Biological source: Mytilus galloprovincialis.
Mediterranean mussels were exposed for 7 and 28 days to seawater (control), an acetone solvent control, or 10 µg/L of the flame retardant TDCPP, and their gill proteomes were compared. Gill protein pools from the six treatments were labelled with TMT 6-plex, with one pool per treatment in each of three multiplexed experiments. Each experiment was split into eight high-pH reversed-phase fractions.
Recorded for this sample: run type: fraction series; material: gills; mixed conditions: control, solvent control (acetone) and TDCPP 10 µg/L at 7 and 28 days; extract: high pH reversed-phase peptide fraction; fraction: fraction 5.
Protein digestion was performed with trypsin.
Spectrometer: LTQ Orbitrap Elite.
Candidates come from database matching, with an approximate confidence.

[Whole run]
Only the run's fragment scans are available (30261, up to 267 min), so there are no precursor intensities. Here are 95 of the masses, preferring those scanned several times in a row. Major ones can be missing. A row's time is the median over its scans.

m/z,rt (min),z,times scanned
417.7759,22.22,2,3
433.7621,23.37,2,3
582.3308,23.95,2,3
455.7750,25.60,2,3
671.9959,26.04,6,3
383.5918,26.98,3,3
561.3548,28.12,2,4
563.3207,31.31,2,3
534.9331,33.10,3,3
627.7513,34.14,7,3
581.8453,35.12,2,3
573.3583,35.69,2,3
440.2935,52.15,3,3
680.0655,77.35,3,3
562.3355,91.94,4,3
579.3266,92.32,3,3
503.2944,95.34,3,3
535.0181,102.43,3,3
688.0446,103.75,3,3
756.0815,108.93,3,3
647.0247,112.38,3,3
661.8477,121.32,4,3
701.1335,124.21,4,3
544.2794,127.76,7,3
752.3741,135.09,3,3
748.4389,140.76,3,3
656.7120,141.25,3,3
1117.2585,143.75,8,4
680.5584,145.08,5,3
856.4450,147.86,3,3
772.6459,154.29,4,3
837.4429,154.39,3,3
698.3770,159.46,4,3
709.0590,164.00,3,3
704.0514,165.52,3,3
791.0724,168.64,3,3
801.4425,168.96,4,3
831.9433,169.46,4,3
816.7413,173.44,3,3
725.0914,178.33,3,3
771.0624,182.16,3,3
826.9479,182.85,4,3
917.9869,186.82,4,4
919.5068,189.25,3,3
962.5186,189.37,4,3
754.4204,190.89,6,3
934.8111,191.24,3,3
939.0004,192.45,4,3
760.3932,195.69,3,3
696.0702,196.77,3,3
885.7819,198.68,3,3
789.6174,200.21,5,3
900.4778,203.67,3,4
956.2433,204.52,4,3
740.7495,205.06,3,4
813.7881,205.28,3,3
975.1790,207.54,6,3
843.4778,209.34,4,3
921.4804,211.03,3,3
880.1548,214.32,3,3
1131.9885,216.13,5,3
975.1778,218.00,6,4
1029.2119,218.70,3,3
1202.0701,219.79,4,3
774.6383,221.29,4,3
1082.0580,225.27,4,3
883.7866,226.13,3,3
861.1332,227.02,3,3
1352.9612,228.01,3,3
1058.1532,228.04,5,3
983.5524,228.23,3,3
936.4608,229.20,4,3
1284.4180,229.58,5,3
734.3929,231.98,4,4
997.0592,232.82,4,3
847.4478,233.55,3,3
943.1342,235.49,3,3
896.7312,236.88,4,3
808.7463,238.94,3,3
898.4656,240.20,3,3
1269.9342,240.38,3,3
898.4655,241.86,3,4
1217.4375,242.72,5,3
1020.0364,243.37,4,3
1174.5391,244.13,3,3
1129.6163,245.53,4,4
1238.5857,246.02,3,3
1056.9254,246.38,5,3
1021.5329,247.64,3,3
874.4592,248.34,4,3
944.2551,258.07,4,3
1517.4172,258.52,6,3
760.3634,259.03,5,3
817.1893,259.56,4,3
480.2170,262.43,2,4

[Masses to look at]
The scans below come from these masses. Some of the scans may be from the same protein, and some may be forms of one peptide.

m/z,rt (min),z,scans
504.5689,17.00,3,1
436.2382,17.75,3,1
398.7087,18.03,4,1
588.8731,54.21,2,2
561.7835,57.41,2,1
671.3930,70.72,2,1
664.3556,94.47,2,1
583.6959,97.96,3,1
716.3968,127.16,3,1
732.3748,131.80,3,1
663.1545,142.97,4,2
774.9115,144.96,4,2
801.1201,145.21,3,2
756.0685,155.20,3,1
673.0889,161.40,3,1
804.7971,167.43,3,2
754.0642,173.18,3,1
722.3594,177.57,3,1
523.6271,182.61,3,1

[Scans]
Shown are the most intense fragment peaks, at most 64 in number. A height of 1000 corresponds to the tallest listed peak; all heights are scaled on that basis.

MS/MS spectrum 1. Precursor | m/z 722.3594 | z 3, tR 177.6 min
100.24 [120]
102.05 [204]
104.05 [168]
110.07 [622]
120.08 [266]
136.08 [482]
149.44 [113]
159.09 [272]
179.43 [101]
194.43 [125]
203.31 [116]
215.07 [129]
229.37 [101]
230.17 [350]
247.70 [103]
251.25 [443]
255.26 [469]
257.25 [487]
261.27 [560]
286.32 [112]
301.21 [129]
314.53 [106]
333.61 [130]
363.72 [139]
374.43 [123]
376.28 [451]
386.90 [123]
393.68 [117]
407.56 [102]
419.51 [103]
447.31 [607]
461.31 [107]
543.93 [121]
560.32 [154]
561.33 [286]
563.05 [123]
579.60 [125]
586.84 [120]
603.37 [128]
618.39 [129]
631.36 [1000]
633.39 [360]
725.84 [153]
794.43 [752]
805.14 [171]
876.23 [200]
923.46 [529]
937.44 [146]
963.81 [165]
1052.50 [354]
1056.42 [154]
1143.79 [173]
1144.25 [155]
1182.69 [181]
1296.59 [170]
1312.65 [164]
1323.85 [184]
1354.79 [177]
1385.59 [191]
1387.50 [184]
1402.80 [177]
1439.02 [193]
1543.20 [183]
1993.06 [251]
Top candidate: (tmt)-ASATAYEEMSDFWAK(tmt)
Estimated confidence: very high, 99%
From: Succinate dehydrogenase (Ubiquinone) cytochrome b560 subunit (MGAL_10B013900, A0A8B6HKE5)
Ions assigned: 102.05 immonium E | 104.05 immonium M | 120.08 immonium F | 136.08 immonium Y | 159.09 immonium W | 230.17 tag ion | 301.21 b1 | 376.28 y1 | 447.31 y2 | 560.32 b4 | 603.37 a5 | 631.36 b5 | 633.39 y3 | 794.43 b6 | 923.46 b7

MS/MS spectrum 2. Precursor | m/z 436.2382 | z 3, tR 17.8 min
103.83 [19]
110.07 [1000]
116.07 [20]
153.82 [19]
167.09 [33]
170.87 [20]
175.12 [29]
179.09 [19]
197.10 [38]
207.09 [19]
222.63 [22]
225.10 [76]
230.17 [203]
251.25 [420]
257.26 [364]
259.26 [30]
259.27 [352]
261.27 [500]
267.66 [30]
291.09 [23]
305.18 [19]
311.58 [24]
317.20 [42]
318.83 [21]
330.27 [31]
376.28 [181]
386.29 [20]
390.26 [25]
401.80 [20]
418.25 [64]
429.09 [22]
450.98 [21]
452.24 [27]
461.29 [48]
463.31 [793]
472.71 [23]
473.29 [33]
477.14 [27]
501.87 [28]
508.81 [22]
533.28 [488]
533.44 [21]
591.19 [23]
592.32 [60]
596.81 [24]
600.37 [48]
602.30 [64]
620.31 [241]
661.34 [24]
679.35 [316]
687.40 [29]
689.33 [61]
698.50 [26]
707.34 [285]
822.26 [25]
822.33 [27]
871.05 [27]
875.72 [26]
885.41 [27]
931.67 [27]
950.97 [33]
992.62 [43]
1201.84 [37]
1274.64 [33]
Top candidate: (tmt)-STDSSHSK(tmt)
Estimated confidence: very high, 99%
From: La-related protein 1 (MGAL_10B072691, A0A8B6HTX5)
Ions assigned: 110.07 immonium H | 197.10 int(SH-CO) | 207.09 int(SH-H2O) | 225.10 int(SH) | 230.17 tag ion | 317.20 b1 | 376.28 y1 | 390.26 a2 | 418.25 b2 | 463.31 y2 | 533.28 b3 | 592.32 a4 | 600.37 y3 | 602.30 b4-H2O | 620.31 b4 | 679.35 a5 | 687.40 y4 | 689.33 b5-H2O | 707.34 b5

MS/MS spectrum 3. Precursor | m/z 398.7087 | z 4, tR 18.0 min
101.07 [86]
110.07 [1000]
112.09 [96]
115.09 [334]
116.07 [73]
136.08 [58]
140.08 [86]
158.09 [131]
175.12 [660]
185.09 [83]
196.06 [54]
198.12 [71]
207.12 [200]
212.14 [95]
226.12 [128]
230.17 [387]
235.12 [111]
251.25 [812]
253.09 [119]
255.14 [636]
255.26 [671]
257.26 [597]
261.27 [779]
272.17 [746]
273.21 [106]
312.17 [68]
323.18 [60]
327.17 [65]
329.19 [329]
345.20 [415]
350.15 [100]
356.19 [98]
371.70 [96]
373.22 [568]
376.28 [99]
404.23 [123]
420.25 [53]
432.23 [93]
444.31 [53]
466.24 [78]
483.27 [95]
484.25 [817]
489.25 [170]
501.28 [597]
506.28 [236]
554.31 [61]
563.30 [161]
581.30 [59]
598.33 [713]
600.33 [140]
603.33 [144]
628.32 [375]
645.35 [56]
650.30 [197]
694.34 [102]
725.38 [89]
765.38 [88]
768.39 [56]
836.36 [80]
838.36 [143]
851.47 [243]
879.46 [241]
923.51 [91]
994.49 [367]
Top candidate: (tmt)-DSGRPHDPQTPR
Estimated confidence: very high, 99%
From: La-related protein 1 (MGAL_10B072691, A0A8B6HTX5)
Ions assigned: 101.07 immonium Q | 110.07 immonium H | 112.09 immonium R-NH3 | 158.09 y1-NH3 | 175.12 y1 | 198.12 int(PQ-CO) | 207.12 int(PH-CO) | 226.12 int(PQ) | 230.17 tag ion | 235.12 int(PH) | 253.09 int(HD) | 255.14 y2-NH3 | 272.17 y2 | 323.18 b4^2+ | 327.17 int(PQT) | 345.20 b1 | 350.15 int(PHD) | 356.19 y3-NH3 | 371.70 b5^2+ | 373.22 y3 | 404.23 a2 | 432.23 b2 | 483.27 y4-H2O | 484.25 y4-NH3 | 489.25 b3 | 501.28 y4 | 581.30 y5-NH3 | 598.33 y5 | 628.32 b4-NH3 | 645.35 b4 | 725.38 b5-NH3 | 851.47 a6 | 879.46 b6 | 994.49 b7

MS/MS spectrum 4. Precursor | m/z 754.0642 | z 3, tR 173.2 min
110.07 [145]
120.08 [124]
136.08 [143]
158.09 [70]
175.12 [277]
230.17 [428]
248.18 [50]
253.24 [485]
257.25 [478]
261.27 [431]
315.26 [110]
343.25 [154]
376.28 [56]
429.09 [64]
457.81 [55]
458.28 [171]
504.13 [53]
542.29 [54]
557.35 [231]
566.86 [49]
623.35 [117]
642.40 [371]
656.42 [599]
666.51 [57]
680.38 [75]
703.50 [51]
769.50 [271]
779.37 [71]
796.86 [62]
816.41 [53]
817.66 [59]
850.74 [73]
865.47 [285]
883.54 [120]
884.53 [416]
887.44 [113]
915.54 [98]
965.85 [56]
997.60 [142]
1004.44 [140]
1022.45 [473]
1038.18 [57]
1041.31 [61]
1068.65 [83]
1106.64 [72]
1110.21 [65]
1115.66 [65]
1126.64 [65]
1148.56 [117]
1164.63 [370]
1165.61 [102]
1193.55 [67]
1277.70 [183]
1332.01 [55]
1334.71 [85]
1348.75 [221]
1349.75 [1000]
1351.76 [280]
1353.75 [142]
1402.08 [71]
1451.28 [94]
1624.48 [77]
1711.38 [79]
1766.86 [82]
Top candidate: (tmt)-LDVVINNAGIGGETTSWER
Estimated confidence: very high, 99%
From: 15-hydroxyprostaglandin dehydrogenase [NAD(+)] (MGAL_10B088488, A0A8B6E0Z9)
Ions assigned: 158.09 y1-NH3 | 175.12 y1 | 230.17 tag ion | 315.26 a1 | 343.25 b1 | 458.28 b2 | 557.35 b3 | 656.42 b4 | 769.50 b5 | 779.37 y6 | 883.54 b6 | 1004.44 y9-H2O | 1022.45 y9

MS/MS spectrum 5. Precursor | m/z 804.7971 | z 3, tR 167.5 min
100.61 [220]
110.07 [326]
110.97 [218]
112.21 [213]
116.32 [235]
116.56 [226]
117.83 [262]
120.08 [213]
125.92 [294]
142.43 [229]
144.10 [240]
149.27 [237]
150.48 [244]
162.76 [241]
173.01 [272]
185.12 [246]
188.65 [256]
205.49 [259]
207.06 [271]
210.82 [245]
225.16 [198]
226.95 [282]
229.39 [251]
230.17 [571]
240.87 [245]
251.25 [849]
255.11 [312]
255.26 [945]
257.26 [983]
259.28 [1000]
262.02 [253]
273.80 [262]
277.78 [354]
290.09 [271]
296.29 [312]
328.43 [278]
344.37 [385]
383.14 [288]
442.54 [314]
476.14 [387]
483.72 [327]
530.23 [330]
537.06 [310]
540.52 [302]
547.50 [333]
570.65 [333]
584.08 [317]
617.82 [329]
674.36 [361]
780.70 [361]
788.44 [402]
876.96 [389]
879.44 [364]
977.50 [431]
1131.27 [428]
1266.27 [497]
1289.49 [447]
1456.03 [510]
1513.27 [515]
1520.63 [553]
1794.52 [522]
Top candidate: none found

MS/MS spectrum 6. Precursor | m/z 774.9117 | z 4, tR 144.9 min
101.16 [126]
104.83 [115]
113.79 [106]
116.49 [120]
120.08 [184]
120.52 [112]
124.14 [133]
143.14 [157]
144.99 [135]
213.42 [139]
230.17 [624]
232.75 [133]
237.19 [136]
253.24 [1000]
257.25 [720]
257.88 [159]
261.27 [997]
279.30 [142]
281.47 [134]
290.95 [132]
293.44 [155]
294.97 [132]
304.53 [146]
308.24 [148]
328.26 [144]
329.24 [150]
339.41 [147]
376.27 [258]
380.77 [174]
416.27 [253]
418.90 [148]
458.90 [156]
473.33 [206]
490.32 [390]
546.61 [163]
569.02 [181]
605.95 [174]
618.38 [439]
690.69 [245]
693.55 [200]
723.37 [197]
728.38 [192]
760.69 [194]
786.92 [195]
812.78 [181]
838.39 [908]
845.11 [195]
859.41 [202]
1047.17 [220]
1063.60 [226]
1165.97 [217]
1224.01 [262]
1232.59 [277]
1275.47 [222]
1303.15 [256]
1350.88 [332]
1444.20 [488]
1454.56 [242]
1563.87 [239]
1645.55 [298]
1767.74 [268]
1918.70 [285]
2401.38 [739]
Top candidate: (tmt)-VSFC(cam)DINDEGGK(tmt)ETLQNLQNK(tmt)
Estimated confidence: high, 90%
From: 15-hydroxyprostaglandin dehydrogenase [NAD(+)] (MGAL_10B088488, A0A8B6E0Z9)
Ions assigned: 120.08 immonium F | 230.17 tag ion | 329.24 b1 | 376.27 y1 | 416.27 b2 | 490.32 y2 | 618.38 y3 | 723.37 b4 | 838.39 b5

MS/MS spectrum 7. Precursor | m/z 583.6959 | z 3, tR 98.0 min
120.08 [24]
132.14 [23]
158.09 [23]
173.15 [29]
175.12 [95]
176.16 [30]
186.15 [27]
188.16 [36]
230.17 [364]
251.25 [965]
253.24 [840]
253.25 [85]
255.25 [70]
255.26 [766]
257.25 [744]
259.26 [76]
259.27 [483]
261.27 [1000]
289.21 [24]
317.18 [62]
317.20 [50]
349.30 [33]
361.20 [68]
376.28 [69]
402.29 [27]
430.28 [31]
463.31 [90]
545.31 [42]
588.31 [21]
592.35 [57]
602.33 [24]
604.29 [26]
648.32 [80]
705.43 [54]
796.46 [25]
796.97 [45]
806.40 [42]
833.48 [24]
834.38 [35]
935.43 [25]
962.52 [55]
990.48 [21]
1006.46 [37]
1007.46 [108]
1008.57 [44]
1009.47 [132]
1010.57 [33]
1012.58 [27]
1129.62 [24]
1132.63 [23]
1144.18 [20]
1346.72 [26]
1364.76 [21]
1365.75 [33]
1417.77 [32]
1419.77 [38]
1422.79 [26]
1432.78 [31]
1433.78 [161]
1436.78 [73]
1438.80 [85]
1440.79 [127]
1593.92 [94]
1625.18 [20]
Top candidate: (tmt)-SLK(tmt)EQLESK(tmt)
Estimated confidence: high, 90%
From: Coiled-coil domain-containing protein 170 (MGAL_10B083858, A0A8B6BSQ3)
Ions assigned: 230.17 tag ion | 289.21 a1 | 317.20 b1 | 376.28 y1 | 402.29 a2 | 430.28 b2 | 463.31 y2 | 592.35 y3 | 705.43 y4 | 833.48 y5 | 962.52 y6

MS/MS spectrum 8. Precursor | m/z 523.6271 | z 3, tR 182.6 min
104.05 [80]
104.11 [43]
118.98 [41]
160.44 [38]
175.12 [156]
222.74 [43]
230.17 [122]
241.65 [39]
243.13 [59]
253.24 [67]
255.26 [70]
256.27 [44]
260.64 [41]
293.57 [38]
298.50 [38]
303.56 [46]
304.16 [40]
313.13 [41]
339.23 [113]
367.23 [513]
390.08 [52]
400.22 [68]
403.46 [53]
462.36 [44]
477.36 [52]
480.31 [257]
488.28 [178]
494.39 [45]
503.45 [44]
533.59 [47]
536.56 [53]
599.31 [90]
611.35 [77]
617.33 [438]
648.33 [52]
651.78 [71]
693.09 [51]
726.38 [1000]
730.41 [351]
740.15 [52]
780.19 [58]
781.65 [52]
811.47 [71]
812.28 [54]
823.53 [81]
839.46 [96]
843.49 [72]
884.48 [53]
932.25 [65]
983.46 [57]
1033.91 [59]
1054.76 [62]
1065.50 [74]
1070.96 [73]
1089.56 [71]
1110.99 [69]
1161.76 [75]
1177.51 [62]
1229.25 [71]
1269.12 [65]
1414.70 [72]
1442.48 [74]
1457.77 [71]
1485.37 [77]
Top candidate: (tmt)-HIMDILEALER
Estimated confidence: very high, 99%
From: Uncharacterized protein (MGAL_10B041017, A0A8B6F4A9)
Ions assigned: 104.05 immonium M | 175.12 y1 | 230.17 tag ion | 243.13 int(LE) | 304.16 y2 | 339.23 a1 | 367.23 b1 | 400.22 y3-NH3 | 480.31 b2 | 488.28 y4 | 599.31 y5-H2O | 611.35 b3 | 617.33 y5 | 726.38 b4 | 730.41 y6 | 811.47 a5 | 839.46 b5 | 843.49 y7 | 1089.56 y9

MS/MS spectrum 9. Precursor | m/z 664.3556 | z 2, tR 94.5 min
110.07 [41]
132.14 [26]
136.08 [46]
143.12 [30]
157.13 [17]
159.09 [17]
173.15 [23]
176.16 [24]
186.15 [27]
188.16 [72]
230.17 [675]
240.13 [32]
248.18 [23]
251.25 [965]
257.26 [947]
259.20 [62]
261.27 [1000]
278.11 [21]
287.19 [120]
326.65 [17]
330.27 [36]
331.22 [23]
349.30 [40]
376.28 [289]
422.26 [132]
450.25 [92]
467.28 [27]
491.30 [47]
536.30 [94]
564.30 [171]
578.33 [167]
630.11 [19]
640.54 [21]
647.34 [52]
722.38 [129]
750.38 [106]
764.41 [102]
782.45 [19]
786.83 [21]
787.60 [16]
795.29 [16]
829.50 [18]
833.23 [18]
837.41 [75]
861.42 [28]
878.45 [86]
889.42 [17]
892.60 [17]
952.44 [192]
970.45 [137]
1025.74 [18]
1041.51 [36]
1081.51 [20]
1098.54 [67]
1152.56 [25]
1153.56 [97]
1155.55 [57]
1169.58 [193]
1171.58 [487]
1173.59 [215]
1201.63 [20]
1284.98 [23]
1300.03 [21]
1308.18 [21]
Top candidate: (tmt)-GYNWSDK(tmt)
Estimated confidence: very high, 99%
From: DUF5580 domain-containing protein (MGAL_10B053419, A0A8B6D7Z3)
Ions assigned: 136.08 immonium Y | 159.09 immonium W | 230.17 tag ion | 259.20 a1 | 287.19 b1 | 376.28 y1 | 422.26 a2 | 450.25 b2 | 491.30 y2 | 536.30 a3 | 564.30 b3 | 578.33 y3 | 722.38 a4 | 750.38 b4 | 764.41 y4 | 837.41 b5 | 878.45 y5 | 952.44 b6 | 1041.51 y6

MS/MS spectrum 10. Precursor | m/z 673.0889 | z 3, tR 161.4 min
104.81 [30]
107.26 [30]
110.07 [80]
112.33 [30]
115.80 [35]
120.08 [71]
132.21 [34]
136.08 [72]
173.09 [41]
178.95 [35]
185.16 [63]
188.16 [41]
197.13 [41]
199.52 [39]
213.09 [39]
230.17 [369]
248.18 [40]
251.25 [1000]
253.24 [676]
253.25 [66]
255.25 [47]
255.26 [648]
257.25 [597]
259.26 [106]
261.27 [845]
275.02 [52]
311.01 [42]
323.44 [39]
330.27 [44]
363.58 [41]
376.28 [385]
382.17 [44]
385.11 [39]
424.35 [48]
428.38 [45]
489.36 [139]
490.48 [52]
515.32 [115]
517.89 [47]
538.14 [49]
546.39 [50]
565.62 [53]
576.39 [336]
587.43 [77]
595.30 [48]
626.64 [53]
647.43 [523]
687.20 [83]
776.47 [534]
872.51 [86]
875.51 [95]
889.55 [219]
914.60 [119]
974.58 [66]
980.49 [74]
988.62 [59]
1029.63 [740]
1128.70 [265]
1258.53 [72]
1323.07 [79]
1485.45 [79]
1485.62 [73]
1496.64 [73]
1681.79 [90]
Top candidate: (tmt)-K(tmt)LVDDVIEASIK(tmt)
Estimated confidence: very high, 99%
From: A-kinase anchor protein 14 (MGAL_10B037003, A0A8B6G407)
Ions assigned: 230.17 tag ion | 376.28 y1 | 489.36 y2 | 515.32 b5^2+ | 576.39 y3 | 587.43 b1 | 647.43 y4 | 776.47 y5 | 889.55 y6 | 914.60 b4 | 988.62 y7 | 1029.63 b5 | 1128.70 b6

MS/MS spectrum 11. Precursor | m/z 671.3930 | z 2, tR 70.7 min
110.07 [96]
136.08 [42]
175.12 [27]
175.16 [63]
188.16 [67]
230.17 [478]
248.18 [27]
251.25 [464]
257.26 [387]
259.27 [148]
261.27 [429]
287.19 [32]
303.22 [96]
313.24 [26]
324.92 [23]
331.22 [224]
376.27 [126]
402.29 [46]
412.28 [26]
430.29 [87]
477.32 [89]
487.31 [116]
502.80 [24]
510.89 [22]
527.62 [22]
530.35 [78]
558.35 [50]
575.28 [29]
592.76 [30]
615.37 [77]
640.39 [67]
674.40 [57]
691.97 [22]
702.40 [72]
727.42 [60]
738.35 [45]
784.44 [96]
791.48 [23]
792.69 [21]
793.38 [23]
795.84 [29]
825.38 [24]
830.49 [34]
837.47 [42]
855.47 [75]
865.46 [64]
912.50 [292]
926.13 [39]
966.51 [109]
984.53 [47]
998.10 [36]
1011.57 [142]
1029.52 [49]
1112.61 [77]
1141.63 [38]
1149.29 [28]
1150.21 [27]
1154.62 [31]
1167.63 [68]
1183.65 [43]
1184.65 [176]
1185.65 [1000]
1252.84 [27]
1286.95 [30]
Top candidate: (tmt)-TVGAGSYTK(tmt)
Estimated confidence: very high, 99%
From: Uncharacterized protein (MGAL_10B007170, A0A8B6D801)
Ions assigned: 136.08 immonium Y | 230.17 tag ion | 303.22 a1 | 331.22 b1 | 376.27 y1 | 402.29 a2 | 412.28 b2-H2O | 430.29 b2 | 477.32 y2 | 487.31 b3 | 530.35 a4 | 558.35 b4 | 615.37 b5 | 640.39 y3 | 674.40 a6 | 702.40 b6 | 727.42 y4 | 784.44 y5 | 837.47 y6-H2O | 855.47 y6 | 865.46 b7 | 912.50 y7 | 966.51 b8 | 1011.57 y8

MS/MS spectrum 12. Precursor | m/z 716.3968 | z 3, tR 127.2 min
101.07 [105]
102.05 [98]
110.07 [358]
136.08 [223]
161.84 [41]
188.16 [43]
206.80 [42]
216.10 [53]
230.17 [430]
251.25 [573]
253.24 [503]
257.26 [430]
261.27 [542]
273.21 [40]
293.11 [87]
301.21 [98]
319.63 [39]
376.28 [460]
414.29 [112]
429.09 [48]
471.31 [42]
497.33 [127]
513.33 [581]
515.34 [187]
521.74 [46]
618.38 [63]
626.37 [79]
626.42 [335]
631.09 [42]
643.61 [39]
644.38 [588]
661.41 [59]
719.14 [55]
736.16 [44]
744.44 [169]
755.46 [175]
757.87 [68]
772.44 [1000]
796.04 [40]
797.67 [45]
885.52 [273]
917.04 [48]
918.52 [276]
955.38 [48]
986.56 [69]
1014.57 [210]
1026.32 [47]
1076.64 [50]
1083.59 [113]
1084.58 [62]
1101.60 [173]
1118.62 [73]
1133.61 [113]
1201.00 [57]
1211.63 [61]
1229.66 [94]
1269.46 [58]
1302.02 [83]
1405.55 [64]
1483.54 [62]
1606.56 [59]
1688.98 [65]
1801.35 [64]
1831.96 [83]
Top candidate: (tmt)-ALTEQLESQYELHK(tmt)
Estimated confidence: very high, 99%
From: Coiled-coil domain-containing protein 170 (MGAL_10B083858, A0A8B6BSQ3)
Ions assigned: 101.07 immonium Q | 102.05 immonium E | 110.07 immonium H | 136.08 immonium Y | 216.10 int(SQ) | 230.17 tag ion | 273.21 a1 | 293.11 int(YE) | 301.21 b1 | 376.28 y1 | 414.29 b2 | 497.33 b3-H2O | 513.33 y2 | 515.34 b3 | 626.37 b4-H2O | 626.42 y3 | 644.38 b4 | 744.44 a5 | 755.46 y4 | 772.44 b5 | 885.52 b6 | 918.52 y5 | 1014.57 b7 | 1083.59 b8-H2O | 1084.58 b8-NH3 | 1101.60 b8 | 1133.61 y7 | 1229.66 b9

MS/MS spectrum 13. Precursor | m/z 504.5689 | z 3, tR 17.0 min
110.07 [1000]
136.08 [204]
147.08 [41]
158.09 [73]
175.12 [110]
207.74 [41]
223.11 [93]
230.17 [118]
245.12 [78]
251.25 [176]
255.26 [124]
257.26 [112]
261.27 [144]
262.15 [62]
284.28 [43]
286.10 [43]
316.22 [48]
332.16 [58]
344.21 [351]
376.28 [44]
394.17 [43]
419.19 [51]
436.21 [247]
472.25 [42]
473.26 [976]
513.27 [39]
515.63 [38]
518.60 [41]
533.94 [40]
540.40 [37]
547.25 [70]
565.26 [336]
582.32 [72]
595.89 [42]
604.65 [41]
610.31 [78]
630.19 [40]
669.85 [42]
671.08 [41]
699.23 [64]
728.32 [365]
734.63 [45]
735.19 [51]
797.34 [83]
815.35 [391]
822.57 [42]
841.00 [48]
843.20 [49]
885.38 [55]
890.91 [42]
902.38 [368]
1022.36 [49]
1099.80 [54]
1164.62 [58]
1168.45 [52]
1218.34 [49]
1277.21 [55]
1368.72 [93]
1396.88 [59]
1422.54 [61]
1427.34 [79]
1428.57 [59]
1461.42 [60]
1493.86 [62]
Top candidate: (tmt)-NEHSSYESSSR
Estimated confidence: very high, 99%
From: Coiled-coil domain-containing protein 170 (MGAL_10B083858, A0A8B6BSQ3)
Ions assigned: 110.07 immonium H | 136.08 immonium Y | 158.09 y1-NH3 | 175.12 y1 | 230.17 tag ion | 245.12 y2-NH3 | 262.15 y2 | 316.22 a1 | 332.16 y3-NH3 | 344.21 b1 | 419.19 y4-NH3 | 436.21 y4 | 473.26 b2 | 547.25 y5-H2O | 565.26 y5 | 582.32 a3 | 610.31 b3 | 728.32 y6 | 797.34 y7-H2O | 815.35 y7 | 902.38 y8

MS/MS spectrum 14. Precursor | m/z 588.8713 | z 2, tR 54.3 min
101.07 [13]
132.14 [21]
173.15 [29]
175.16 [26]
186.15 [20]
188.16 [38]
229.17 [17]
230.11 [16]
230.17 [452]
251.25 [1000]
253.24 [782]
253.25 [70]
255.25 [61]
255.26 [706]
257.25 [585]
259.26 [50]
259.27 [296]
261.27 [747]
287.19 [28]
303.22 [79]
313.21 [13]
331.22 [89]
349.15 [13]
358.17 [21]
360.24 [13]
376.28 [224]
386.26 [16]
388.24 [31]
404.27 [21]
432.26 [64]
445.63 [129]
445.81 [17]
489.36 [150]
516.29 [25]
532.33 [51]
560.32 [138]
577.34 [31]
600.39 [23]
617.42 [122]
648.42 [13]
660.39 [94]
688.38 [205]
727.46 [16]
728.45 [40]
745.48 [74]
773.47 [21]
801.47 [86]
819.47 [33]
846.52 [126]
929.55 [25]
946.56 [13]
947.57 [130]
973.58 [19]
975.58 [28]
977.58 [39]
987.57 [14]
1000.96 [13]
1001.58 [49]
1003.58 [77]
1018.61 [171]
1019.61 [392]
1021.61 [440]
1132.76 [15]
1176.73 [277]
Top candidate: not identified

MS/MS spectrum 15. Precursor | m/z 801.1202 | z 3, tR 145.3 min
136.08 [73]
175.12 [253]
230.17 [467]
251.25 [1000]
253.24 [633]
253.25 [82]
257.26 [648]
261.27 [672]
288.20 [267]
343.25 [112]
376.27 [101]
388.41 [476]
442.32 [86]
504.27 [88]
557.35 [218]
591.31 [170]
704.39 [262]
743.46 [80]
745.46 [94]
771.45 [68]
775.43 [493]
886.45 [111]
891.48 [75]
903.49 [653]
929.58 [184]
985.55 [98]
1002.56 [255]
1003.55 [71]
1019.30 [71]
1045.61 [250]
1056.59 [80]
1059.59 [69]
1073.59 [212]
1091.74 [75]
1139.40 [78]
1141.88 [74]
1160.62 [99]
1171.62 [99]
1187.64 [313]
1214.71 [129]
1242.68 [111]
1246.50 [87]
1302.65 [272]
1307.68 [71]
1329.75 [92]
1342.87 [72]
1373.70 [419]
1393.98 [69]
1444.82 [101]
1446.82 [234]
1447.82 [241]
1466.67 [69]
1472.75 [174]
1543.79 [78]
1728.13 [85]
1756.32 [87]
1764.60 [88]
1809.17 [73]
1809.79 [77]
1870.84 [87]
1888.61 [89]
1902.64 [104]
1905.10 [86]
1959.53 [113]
Top candidate: (tmt)-EK(tmt)NVVADNAVQALSSELR
Estimated confidence: very high, 99%
From: Coiled-coil domain-containing protein 170 (MGAL_10B083858, A0A8B6BSQ3)
Ions assigned: 175.12 y1 | 230.17 tag ion | 288.20 y2 | 504.27 y4 | 591.31 y5 | 704.39 y6 | 775.43 y7 | 886.45 y8-NH3 | 903.49 y8 | 929.58 b4 | 985.55 y9-NH3 | 1002.56 y9 | 1056.59 y10-NH3 | 1073.59 y10 | 1187.64 y11 | 1214.71 b7 | 1302.65 y12 | 1373.70 y13 | 1472.75 y14

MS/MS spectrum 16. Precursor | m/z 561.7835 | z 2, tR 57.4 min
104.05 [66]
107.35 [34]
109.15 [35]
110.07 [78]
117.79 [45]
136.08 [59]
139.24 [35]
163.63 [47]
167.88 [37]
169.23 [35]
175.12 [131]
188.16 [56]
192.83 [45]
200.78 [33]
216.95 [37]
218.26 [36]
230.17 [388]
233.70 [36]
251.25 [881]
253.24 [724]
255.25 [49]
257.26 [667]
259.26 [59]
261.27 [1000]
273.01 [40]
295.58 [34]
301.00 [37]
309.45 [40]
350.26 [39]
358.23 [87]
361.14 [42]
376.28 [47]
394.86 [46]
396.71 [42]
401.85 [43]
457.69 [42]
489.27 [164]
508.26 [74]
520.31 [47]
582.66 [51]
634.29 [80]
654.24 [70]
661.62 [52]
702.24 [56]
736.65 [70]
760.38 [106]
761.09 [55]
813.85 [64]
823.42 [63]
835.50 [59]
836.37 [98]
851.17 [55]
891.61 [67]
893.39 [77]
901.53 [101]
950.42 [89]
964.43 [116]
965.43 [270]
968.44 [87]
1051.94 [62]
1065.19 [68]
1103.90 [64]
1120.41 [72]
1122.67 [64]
Top candidate: (tmt)-GAMPSSMGR
Estimated confidence: low, 60%
Next best: another sequence or form - low, 40%
From: Intraflagellar transport protein 88 homolog (MGAL_10B025693, A0A8B6FP75), if the peptide is right
Ions assigned: 104.05 immonium M | 175.12 y1 | 230.17 tag ion | 358.23 b2 | 489.27 b3 | 634.29 y6 | 760.38 b6 | 836.37 y8

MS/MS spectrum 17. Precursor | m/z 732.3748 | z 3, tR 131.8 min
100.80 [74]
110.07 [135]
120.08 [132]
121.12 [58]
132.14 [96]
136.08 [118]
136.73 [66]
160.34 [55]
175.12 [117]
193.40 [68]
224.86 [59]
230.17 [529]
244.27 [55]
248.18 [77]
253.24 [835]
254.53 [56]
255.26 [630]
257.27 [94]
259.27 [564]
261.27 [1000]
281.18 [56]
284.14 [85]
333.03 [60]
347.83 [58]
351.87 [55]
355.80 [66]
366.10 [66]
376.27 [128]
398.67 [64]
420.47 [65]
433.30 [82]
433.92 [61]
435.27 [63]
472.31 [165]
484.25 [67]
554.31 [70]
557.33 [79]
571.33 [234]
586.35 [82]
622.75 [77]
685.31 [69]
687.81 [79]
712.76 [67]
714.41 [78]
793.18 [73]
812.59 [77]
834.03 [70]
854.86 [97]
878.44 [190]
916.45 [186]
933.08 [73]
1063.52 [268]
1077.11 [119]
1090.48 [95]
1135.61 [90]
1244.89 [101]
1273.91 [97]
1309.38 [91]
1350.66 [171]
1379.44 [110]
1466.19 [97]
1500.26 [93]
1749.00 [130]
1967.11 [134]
Top candidate: NK(tmt)NQMSTVFESEPWIR
Estimated confidence: very high, 99%
From: DUF5580 domain-containing protein (MGAL_10B053419, A0A8B6D7Z3)
Ions assigned: 120.08 immonium F | 175.12 y1 | 230.17 tag ion | 472.31 b2 | 554.31 y4-NH3 | 571.33 y4 | 586.35 b3 | 714.41 b4 | 916.45 y7 | 1063.52 y8 | 1350.66 y11

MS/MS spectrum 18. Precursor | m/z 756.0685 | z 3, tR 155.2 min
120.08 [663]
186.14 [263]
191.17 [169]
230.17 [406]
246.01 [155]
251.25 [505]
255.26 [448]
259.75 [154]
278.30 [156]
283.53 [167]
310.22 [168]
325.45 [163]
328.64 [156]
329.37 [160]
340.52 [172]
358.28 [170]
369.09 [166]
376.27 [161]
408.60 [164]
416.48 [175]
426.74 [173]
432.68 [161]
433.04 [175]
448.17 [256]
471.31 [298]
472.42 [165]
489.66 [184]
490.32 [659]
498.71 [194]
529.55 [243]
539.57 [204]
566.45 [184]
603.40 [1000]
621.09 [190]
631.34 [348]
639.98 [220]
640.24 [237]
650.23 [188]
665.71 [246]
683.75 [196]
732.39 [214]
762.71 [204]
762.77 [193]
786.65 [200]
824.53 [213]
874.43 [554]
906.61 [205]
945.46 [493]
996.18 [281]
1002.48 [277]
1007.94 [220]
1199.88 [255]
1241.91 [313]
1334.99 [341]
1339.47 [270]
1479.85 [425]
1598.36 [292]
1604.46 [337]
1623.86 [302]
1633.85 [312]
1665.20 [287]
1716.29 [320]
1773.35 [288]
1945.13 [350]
Top candidate: (tmt)-QLC(cam)ENAGFDATNILNK(tmt)
Estimated confidence: very high, 99%
From: T-complex protein 1 subunit eta (MGAL_10B032682, A0A8B6BET1)
Ions assigned: 120.08 immonium F | 230.17 tag ion | 376.27 y1 | 471.31 b2 | 490.32 y2 | 603.40 y3 | 631.34 b3 | 874.43 b5 | 945.46 b6 | 1002.48 b7

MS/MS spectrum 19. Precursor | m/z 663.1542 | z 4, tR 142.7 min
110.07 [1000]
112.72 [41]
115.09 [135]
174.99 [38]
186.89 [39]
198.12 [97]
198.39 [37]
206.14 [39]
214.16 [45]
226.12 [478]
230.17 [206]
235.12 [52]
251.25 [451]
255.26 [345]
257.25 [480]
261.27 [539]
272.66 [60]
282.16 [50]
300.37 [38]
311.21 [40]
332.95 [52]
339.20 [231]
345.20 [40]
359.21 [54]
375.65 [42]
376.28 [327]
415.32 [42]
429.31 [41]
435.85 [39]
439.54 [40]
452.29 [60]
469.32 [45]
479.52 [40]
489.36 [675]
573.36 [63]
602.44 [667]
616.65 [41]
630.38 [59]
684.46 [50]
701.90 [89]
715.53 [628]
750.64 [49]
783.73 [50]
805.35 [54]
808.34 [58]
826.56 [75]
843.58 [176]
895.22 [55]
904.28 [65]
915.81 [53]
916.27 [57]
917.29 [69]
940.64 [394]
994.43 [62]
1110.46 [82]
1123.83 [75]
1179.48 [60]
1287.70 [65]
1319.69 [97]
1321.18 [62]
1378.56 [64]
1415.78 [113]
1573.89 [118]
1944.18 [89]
Top candidate: (tmt)-EAK(tmt)PFIEEAVHPQIIIK(tmt)
Estimated confidence: very high, 99%
From: T-complex protein 1 subunit eta (MGAL_10B032682, A0A8B6BET1)
Ions assigned: 110.07 immonium H | 198.12 int(PQ-CO) | 226.12 int(PQ) | 230.17 tag ion | 235.12 int(HP) | 339.20 int(PQI) | 359.21 b1 | 376.28 y1 | 429.31 int(AK(tmt)) | 452.29 int(PQII) | 489.36 y2 | 602.44 y3 | 701.90 b8^2+ | 715.53 y4 | 826.56 y5-NH3 | 843.58 y5 | 940.64 y6

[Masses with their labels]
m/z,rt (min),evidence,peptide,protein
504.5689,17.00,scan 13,(tmt)-NEHSSYESSSR,Coiled-coil domain-containing protein 170 (A0A8B6BSQ3)
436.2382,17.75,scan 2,(tmt)-STDSSHSK(tmt),La-related protein 1 (A0A8B6HTX5)
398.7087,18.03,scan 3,(tmt)-DSGRPHDPQTPR,La-related protein 1 (A0A8B6HTX5)
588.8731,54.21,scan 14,no label,-
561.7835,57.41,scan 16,(tmt)-GAMPSSMGR (uncertain),"Intraflagellar transport protein 88 homolog (A0A8B6FP75), if the peptide is right"
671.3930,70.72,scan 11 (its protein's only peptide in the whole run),(tmt)-TVGAGSYTK(tmt),Uncharacterized protein (A0A8B6D801) (rests on one peptide)
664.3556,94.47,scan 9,(tmt)-GYNWSDK(tmt),DUF5580 domain-containing protein (A0A8B6D7Z3)
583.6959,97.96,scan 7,(tmt)-SLK(tmt)EQLESK(tmt),Coiled-coil domain-containing protein 170 (A0A8B6BSQ3)
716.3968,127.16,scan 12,(tmt)-ALTEQLESQYELHK(tmt),Coiled-coil domain-containing protein 170 (A0A8B6BSQ3)
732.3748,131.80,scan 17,NK(tmt)NQMSTVFESEPWIR,DUF5580 domain-containing protein (A0A8B6D7Z3)
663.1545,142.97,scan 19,(tmt)-EAK(tmt)PFIEEAVHPQIIIK(tmt),T-complex protein 1 subunit eta (A0A8B6BET1)
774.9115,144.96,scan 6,(tmt)-VSFC(cam)DINDEGGK(tmt)ETLQNLQNK(tmt),15-hydroxyprostaglandin dehydrogenase [NAD(+)] (A0A8B6E0Z9)
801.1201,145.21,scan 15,(tmt)-EK(tmt)NVVADNAVQALSSELR,Coiled-coil domain-containing protein 170 (A0A8B6BSQ3)
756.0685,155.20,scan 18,(tmt)-QLC(cam)ENAGFDATNILNK(tmt),T-complex protein 1 subunit eta (A0A8B6BET1)
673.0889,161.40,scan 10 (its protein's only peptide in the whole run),(tmt)-K(tmt)LVDDVIEASIK(tmt),A-kinase anchor protein 14 (A0A8B6G407) (rests on one peptide)
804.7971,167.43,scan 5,no label,-
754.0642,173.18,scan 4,(tmt)-LDVVINNAGIGGETTSWER,15-hydroxyprostaglandin dehydrogenase [NAD(+)] (A0A8B6E0Z9)
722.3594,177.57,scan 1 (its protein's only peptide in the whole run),(tmt)-ASATAYEEMSDFWAK(tmt),Succinate dehydrogenase (Ubiquinone) cytochrome b560 subunit (A0A8B6HKE5) (rests on one peptide)
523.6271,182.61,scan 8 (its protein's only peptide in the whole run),(tmt)-HIMDILEALER,Uncharacterized protein (A0A8B6F4A9) (rests on one peptide)

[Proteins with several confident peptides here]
- Scans 2 and 3: 2 peptides of La-related protein 1 (MGAL_10B072691, A0A8B6HTX5). These scans cover residues 289-300 and 614-621 of its 870 residues.
- Scans 4 and 6: 2 peptides of 15-hydroxyprostaglandin dehydrogenase [NAD(+)] (MGAL_10B088488, A0A8B6E0Z9). These scans cover residues 33-53 and 86-104 of its 262 residues.
- Scans 7, 12, 13 and 15: 4 peptides of Coiled-coil domain-containing protein 170 (MGAL_10B083858, A0A8B6BSQ3). These scans cover residues 480-493, 597-605 and 711-739 of its 861 residues.
- Scans 9 and 17: 2 peptides of DUF5580 domain-containing protein (MGAL_10B053419, A0A8B6D7Z3). These scans cover residues 179-194 and 639-645 of its 724 residues.
- Scans 18 and 19: 2 peptides of T-complex protein 1 subunit eta (MGAL_10B032682, A0A8B6BET1). These scans cover residues 113-129 and 454-469 of its 549 residues.